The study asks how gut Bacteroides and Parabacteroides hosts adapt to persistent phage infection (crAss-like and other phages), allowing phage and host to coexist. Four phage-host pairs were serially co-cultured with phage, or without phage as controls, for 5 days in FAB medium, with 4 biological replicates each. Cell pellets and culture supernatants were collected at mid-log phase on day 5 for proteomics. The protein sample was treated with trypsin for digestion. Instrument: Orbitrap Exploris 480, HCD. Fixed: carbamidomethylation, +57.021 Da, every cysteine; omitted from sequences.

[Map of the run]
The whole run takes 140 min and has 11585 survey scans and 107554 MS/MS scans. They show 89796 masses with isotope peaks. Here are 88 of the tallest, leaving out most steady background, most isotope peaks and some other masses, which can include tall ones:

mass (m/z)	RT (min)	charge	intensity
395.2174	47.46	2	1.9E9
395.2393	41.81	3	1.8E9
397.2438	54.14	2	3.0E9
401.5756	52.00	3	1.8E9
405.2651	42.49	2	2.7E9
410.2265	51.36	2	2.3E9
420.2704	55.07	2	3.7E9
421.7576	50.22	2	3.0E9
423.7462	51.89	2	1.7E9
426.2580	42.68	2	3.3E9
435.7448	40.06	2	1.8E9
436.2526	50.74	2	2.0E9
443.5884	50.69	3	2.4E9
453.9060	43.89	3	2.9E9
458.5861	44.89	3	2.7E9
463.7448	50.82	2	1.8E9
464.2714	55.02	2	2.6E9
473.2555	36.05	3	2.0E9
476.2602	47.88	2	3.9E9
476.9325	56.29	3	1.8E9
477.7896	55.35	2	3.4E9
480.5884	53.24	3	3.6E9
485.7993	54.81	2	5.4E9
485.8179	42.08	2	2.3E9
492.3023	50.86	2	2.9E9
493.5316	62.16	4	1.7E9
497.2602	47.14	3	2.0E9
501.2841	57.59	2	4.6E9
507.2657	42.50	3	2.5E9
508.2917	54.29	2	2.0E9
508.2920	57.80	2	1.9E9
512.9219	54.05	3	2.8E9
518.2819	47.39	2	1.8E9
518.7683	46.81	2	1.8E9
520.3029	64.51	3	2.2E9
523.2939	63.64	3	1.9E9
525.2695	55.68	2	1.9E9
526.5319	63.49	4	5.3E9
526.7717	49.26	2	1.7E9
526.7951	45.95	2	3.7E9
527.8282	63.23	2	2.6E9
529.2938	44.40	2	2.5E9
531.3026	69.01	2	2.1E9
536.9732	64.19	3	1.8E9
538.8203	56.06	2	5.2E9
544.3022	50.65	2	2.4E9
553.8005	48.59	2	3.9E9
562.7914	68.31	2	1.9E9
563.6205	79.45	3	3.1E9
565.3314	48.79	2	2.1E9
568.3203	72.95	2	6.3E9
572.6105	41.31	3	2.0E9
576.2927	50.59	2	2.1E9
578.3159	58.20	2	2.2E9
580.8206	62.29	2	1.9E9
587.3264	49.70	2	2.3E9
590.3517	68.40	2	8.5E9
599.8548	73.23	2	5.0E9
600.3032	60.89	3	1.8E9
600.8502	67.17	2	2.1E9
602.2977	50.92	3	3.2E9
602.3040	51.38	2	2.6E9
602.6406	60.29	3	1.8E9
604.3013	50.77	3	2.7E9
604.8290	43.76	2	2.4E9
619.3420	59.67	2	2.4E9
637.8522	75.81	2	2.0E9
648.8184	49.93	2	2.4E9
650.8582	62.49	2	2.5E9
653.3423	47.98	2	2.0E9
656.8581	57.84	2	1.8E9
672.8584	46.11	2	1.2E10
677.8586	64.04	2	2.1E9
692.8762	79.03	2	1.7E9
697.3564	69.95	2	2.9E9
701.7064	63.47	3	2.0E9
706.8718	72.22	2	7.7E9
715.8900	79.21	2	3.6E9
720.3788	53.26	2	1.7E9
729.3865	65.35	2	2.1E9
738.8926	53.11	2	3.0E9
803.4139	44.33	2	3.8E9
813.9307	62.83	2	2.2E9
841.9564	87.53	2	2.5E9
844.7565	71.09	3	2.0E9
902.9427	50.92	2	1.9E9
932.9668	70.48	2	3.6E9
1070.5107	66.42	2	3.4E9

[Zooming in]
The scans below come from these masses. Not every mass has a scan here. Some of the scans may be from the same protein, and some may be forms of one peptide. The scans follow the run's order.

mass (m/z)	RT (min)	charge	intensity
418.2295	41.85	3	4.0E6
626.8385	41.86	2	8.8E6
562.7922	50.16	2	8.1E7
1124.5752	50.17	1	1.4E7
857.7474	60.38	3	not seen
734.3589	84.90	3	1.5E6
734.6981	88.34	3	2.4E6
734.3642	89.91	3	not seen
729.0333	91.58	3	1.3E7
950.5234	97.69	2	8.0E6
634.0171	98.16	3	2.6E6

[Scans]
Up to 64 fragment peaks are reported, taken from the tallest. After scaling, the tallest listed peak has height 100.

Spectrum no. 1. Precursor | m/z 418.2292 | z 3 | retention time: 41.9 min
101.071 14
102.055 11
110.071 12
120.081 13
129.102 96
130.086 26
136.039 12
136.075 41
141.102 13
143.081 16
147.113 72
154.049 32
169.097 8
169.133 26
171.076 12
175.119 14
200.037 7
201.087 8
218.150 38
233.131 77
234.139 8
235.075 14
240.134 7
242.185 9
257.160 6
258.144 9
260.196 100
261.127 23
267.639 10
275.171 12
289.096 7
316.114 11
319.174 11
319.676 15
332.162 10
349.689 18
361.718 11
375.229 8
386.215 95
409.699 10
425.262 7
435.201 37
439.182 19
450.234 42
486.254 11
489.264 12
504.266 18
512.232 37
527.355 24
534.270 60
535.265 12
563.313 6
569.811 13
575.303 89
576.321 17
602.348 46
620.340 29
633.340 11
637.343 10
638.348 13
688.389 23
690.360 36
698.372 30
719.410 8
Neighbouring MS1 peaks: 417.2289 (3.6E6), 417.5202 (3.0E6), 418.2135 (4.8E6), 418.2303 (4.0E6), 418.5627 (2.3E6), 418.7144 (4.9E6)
Proposed peptides:
1. KSAYIGVVCQK 99%
Peak labels:
ion	m/z
y1-H2O	129.102
y1	147.113
y4	534.270
b4	450.234
imm Y	136.075
y3	435.201
y6	690.360
b6	620.340
y1-NH3	130.086
imm Q	101.071
y2	275.171
y5	633.340
y4²⁺	267.639
y2-NH3	258.144
b7	719.410
y2-H2O	257.160
b5	563.313
Another precursor seems to contribute: M(ox)LAEDLK, 2+, precursor 418.21. Ions: y2 260.196, b2 261.127, b3 332.162, y4 504.266, y5 575.303, y6 688.389

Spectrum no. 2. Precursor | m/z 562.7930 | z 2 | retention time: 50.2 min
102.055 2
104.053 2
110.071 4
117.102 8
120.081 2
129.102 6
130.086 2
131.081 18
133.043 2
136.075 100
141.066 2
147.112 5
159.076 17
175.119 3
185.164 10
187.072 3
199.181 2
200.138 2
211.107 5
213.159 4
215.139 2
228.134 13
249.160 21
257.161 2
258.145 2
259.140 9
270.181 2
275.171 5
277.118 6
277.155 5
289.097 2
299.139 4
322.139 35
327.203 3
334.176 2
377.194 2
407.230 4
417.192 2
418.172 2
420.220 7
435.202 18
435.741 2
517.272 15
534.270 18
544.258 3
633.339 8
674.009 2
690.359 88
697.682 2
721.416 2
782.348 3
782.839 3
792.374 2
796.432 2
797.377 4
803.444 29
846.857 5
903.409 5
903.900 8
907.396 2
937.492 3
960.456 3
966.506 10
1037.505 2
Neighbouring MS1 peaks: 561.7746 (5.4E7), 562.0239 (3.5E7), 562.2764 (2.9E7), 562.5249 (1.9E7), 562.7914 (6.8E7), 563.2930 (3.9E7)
Against scan 1, this peptide measures about 128.09 Da lighter. Recurring here: that scan's y1, y2, y3, y4, y5 and y6. Moved by the same mass: that scan's b4 to 322.139 (b3 here).
Proposed peptides:
1. SAYIGVVCQK 99%
Peak labels:
ion	m/z
imm Y	136.075
y6	690.359
b3	322.139
y7	803.444
internal YI-CO	249.160
a2	131.081
y3	435.202
y4	534.270
b2	159.076
y8	966.506
y5	633.339
y1-H2O	129.102
y2	275.171
y1	147.112
internal YI	277.155
b9-H2O	960.456
internal CQ	289.097
y2-NH3	258.145
internal YIG	334.176
y3-H2O	417.192
b2-H2O	141.066
y2-H2O	257.161
y1-NH3	130.086
imm C(cam)	133.043
y3-NH3	418.172
internal IGV	270.181
Another precursor seems to contribute: VQVILECTEHKDSGMPGTSR, 4+, precursor 561.77. Ions: y1 175.119, b2 228.134, b3 327.203, y4 420.220, y5 517.272, y9 907.396

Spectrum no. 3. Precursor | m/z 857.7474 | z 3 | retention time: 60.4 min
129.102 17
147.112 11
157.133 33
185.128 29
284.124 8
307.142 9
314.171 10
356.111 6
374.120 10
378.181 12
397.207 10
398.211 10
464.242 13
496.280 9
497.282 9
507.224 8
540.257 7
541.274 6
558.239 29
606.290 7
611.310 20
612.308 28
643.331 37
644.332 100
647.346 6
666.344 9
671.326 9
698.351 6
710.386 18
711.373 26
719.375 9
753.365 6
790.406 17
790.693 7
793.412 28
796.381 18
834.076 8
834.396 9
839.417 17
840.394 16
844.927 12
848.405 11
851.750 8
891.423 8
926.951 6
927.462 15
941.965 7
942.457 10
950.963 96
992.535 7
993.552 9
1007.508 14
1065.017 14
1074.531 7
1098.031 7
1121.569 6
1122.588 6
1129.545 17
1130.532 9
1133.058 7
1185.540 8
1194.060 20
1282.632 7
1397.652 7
Proposed peptides:
1. ALEEDIPDKNDKEFHALVEACK 99%
Peak labels:
ion	m/z
y16²⁺	950.963
a6	643.331
a2	157.133
b5	558.239
b2	185.128
y20²⁺	1194.060
y20³⁺	796.381
y1-H2O	129.102
y19²⁺	1129.545
y7	790.406
y8	927.462
y18²⁺	1065.017
y17²⁺	1007.508
y8²⁺	464.242
y3	378.181
y14²⁺	844.927
y1	147.112
b3	314.171
internal EED	374.120
y16-NH3²⁺	942.457
b6	671.326
y6	719.375
y2	307.142
y11²⁺	666.344
y21³⁺	834.076
p-H2O³⁺	851.750
b15²⁺	891.423
y4	507.224
y20-NH3²⁺	1185.540
y5	606.290
y16-H2O²⁺	941.965
y9	1074.531
b20²⁺	1133.058
y19³⁺	753.365
b16²⁺	926.951
internal EED-H2O	356.111
internal PDKNDK	698.351

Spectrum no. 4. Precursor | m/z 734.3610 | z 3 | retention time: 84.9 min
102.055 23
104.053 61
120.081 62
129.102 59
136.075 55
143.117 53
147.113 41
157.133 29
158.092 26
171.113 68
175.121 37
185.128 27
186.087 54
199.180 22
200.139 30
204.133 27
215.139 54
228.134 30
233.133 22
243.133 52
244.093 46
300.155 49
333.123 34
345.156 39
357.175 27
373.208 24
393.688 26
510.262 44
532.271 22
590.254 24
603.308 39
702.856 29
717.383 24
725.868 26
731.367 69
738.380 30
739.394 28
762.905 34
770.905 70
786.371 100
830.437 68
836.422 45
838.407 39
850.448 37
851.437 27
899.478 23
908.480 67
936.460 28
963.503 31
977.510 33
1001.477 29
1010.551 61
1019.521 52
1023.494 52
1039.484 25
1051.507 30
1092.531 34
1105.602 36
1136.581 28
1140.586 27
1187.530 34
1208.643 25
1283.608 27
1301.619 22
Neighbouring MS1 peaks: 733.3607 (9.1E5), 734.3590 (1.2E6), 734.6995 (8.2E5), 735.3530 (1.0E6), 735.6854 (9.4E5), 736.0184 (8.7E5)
Proposed peptides:
1. VAETEMPM(ox)LEDLHTIGTIGK 70%
2. VAETEM(ox)PMLEDLHTIGTIGK 20%
Peak labels (top candidate):
ion	m/z
y14²⁺	770.905
b2	171.113
imm M	104.053
y1-H2O	129.102
a2	143.117
b3	300.155
y15²⁺	836.422
y1	147.113
y19²⁺	1051.507
y2	204.133
imm E	102.055

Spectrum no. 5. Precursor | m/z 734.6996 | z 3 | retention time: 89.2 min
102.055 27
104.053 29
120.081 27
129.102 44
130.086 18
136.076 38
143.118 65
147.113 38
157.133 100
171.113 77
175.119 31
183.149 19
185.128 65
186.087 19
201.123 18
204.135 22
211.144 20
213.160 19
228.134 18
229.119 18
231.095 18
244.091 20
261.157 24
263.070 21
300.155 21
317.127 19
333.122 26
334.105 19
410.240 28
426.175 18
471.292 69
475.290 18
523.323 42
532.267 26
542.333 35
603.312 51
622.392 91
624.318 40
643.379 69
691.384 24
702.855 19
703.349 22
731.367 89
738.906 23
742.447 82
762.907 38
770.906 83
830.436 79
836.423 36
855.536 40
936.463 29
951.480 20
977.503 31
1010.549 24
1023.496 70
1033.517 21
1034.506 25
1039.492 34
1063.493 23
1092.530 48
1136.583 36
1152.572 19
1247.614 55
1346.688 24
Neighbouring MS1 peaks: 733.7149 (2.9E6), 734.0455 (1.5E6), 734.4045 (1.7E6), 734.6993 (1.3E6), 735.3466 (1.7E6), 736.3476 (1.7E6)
Proposed peptides:
1. VAETEMPM(ox)LEDLHTIGTIGK via the M+1 peak 55%
2. VAETEM(ox)PMLEDLHTIGTIGK via the M+1 peak 30%
Peak labels (top candidate):
ion	m/z
y14²⁺	770.906
b2	171.113
a2	143.118
y1-H2O	129.102
y1	147.113
y15²⁺	836.423
imm M	104.053
imm E	102.055
y14-CH4SO²⁺	738.906
y2	204.135
b3	300.155
y17²⁺	951.480
y4-NH3²⁺	201.123
y5	475.290
y1-NH3	130.086

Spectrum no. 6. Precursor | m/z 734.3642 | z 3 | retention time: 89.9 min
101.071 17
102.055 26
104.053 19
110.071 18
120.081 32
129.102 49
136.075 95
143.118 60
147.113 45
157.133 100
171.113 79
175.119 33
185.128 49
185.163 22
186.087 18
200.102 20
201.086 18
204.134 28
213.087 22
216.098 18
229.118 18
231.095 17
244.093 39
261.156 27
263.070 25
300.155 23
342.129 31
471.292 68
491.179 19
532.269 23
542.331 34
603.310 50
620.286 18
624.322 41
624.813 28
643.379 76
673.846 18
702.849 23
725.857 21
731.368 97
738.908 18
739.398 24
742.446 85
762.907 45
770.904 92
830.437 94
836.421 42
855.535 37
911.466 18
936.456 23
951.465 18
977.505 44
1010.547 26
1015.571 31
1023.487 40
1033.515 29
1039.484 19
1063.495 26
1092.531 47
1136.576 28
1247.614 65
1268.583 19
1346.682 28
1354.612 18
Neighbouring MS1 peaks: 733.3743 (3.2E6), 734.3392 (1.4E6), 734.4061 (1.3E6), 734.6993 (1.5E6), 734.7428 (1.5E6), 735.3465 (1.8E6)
Proposed peptides:
1. VAETEMPM(ox)LEDLHTIGTIGK 60%
2. VAETEM(ox)PMLEDLHTIGTIGK 30%
Peak labels (top candidate):
ion	m/z
y14²⁺	770.904
b2	171.113
a2	143.118
y1-H2O	129.102
y1	147.113
y15²⁺	836.421
y2	204.134
imm E	102.055
b3	300.155
imm M	104.053
y17²⁺	951.465
imm H	110.071
y14-CH4SO²⁺	738.908

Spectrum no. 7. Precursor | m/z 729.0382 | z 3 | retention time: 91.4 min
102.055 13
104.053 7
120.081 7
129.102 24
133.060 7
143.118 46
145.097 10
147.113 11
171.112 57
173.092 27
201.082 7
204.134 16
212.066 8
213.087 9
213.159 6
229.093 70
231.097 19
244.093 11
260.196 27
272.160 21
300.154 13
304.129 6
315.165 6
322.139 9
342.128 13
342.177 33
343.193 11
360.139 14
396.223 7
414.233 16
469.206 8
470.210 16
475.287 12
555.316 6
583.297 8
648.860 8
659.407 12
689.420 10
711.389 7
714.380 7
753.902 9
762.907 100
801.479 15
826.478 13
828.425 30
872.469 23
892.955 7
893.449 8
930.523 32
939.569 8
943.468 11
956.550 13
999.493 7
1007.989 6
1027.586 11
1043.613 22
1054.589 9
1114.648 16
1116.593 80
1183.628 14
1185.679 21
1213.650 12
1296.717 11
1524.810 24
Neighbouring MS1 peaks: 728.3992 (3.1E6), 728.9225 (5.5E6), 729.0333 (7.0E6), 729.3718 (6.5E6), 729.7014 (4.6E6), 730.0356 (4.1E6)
Proposed peptides:
1. VAETEMPMLEDLHTIGTIGK 90%
Peak labels:
ion	m/z
y14²⁺	762.907
b2	171.112
a2	143.118
y15²⁺	828.425
y14	1524.810
y1-H2O	129.102
a3	272.160
internal ET	231.097
y2	204.134
y11	1183.628
internal ETE	360.139
y8	826.478
internal ETE-H2O	342.128
b3	300.154
imm E	102.055
y5	475.287
y17²⁺	943.468
y12	1296.717
y1	147.113
y7	689.420
y14-H2O²⁺	753.902
y10	1054.589
internal ET-H2O	213.087
y12²⁺	648.860
y16²⁺+i	893.449
y9	939.569
imm M	104.053
y13²⁺	714.380
y16²⁺	892.955
y18²⁺	1007.989
Another precursor seems to contribute: TAVAAIEAAGGSVVKL, 2+, precursor 728.92. Ions: b2 173.092, y2 260.196, b5 414.233, y7 659.407, y9 801.479, y10 930.523, y11 1043.613, y12 1114.648, y13 1185.679

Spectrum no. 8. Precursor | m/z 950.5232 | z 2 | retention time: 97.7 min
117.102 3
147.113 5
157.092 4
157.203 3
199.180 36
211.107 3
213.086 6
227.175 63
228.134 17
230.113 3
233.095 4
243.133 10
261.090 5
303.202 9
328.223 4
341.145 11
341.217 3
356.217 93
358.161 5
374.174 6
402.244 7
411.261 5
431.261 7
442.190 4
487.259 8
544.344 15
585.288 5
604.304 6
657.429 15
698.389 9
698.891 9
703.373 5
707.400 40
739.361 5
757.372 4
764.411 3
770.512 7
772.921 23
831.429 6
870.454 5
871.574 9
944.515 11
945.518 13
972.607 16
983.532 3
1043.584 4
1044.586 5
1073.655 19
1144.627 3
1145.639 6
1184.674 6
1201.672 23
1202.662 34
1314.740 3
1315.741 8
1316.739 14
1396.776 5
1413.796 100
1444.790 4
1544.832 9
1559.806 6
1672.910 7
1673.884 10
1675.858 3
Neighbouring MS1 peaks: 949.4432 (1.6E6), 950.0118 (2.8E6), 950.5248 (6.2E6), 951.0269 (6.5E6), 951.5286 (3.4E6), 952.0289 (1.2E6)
Proposed peptides:
1. ILEMPDQTTTIILQGVK 99%
Peak labels:
ion	m/z
y13	1413.796
b3	356.217
b2	227.175
y13²⁺	707.400
a2	199.180
y14²⁺	772.921
y10	1073.655
y9	972.607
y6	657.429
y5	544.344
y12	1316.739
internal PDQ	341.145
y15	1673.884
internal LE	243.133
y14	1544.832
y13-NH3²⁺	698.891
y3	303.202
y13-H2O²⁺	698.389
b4	487.259
y7	770.512
y4	431.261
internal LEM	374.174
internal PD	213.086
y13-NH3	1396.776
y1	147.113
internal EM	261.090
internal EM-CO	233.095
internal PDQT	442.190
a3	328.223
internal QT	230.113
y14-NH3²⁺	764.411
Another precursor seems to contribute: VQLDEIGTVLQVSDGVAR, 2+, precursor 950.01. Ions: b2 228.134, b3 341.217, y4 402.244, b5 585.288, y6 604.304, y7 703.373, y8 831.429, y9 944.515, y10 1043.584, y11 1144.627, y13 1314.740

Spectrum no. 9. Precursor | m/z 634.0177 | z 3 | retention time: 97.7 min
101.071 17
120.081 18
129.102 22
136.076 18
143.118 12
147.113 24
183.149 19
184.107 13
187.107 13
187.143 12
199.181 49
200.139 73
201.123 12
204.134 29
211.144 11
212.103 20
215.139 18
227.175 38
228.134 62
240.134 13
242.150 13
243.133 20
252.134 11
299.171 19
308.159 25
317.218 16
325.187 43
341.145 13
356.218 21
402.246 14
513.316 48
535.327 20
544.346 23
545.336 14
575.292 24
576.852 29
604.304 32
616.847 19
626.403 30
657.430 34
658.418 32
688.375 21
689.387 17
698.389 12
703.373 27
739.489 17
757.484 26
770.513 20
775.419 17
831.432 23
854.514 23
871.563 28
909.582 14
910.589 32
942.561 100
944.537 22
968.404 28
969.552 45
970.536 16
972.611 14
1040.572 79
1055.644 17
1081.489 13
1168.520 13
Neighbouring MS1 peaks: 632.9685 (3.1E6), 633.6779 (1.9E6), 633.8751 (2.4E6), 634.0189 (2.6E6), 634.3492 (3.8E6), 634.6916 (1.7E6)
Same neutral mass as scan 8, in a different charge state and at about the same time. Shared peaks include scan 8's b2, b3, y1, y5, y6, y7 and y9.
Proposed peptides:
1. ILEMPDQTTTIILQGVK 98%
Peak labels:
ion	m/z
a2	199.181
b2	227.175
y6	657.430
y8	871.563
y1	147.113
y5	544.346
y1-H2O	129.102
b3	356.218
y7	770.513
imm Q	101.071
y10-H2O	1055.644
y9	972.611
Another precursor seems to contribute: NPIGQVIDILGK, 2+, precursor 633.87. Ions: y2 204.134, b2 212.103, y3 317.218, b3 325.187, y6 658.418, y7 757.484, y9 942.561

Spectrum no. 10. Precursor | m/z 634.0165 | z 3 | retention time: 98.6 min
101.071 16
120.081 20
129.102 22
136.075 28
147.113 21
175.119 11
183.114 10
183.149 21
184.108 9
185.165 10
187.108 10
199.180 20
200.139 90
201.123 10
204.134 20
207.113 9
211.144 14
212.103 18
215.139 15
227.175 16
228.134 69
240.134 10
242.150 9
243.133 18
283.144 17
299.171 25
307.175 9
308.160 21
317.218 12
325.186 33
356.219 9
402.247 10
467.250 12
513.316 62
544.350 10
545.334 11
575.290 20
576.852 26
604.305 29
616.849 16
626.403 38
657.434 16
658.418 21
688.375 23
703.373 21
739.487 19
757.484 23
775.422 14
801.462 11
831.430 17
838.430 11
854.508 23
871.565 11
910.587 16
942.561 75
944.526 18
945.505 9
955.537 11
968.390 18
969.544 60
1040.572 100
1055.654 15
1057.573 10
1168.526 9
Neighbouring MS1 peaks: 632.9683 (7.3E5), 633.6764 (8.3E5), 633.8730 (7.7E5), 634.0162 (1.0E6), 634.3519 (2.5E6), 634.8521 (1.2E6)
Same precursor as scan 9. The peaks in common include scan 9's b2, b3, y1, y5, y6 and y8.
Proposed peptides:
1. ILEMPDQTTTIILQGVK 90%
Peak labels:
ion	m/z
y1-H2O	129.102
y1	147.113
a2	199.180
imm Q	101.071
b2	227.175
y6	657.434
y10-H2O	1055.654
y8	871.565
y5	544.350
b3	356.219
Another precursor seems to contribute: NLADDILPQLR, 2+, precursor 634.35. Ions: y1 175.119, b2 228.134, b3 299.171, y4 513.316, y5 626.403, y6 739.487, y7 854.508, y8 969.544, y9 1040.572

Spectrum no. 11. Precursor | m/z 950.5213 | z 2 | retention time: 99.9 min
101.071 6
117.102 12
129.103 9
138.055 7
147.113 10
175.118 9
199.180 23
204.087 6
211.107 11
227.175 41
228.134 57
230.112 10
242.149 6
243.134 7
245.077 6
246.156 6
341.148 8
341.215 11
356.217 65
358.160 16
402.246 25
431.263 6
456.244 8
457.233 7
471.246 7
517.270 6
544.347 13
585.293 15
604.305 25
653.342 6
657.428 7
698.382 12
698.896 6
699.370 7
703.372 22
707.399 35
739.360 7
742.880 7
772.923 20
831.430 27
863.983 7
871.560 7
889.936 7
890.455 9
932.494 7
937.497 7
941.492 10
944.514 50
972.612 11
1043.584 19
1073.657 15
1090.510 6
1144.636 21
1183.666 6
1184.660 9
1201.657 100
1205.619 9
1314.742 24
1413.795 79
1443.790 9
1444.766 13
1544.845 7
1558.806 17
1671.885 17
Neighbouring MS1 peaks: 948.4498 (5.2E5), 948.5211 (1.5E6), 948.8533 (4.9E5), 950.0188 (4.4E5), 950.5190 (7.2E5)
Same neutral mass as scan 10, in a different charge state. Recurring here: that scan's b2, b3, y1, y5, y6 and y8.
Proposed peptides:
1. ILEMPDQTTTIILQGVK 99%
Peak labels:
ion	m/z
y13	1413.795
b3	356.217
b2	227.175
y13²⁺	707.399
a2	199.180
y14²⁺	772.923
y10	1073.657
y5	544.347
y9	972.612
y1	147.113
y1-H2O	129.103
internal PDQ	341.148
y8	871.560
y14	1544.845
y6	657.428
y13-NH3²⁺	698.896
imm Q	101.071
y4	431.263
Another precursor seems to contribute: VQLDEIGTVLQVSDGVAR, 2+, precursor 950.02. Ions: y1 175.118, b2 228.134, y2 246.156, y4 402.246, b4 456.244, y5 517.270, y6 604.305, y7 703.372, y8 831.430, y9 944.514, y10 1043.584, y11 1144.636, y12 1201.657, y13 1314.742, y14 1443.790, y15 1558.806, y16 1671.885

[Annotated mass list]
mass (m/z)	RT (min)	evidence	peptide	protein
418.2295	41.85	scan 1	KSAYIGVVCQK	lon
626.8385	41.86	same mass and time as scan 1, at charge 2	KSAYIGVVCQK	lon
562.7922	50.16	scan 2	SAYIGVVCQK	lon
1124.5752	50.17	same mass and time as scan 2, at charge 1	SAYIGVVCQK	lon
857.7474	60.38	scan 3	ALEEDIPDKNDKEFHALVEACK	lon
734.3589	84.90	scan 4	VAETEMPM(ox)LEDLHTIGTIGK (site uncertain)	lon
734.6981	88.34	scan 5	VAETEMPM(ox)LEDLHTIGTIGK via the M+1 peak (site uncertain)	lon
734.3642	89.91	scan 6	VAETEMPM(ox)LEDLHTIGTIGK (site uncertain)	lon
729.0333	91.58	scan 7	VAETEMPMLEDLHTIGTIGK	lon
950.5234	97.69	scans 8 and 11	ILEMPDQTTTIILQGVK	lon
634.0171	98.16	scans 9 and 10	ILEMPDQTTTIILQGVK	lon

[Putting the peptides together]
- Scans 1, 2, 3, 4, 5, 6, 7, 8, 9, 10 and 11: 5 peptides of Lon protease (lon, A0AB37MGK6, Bacteroides intestinalis). These scans cover residues 76-106, 110-126 and 146-167 of its 827 residues.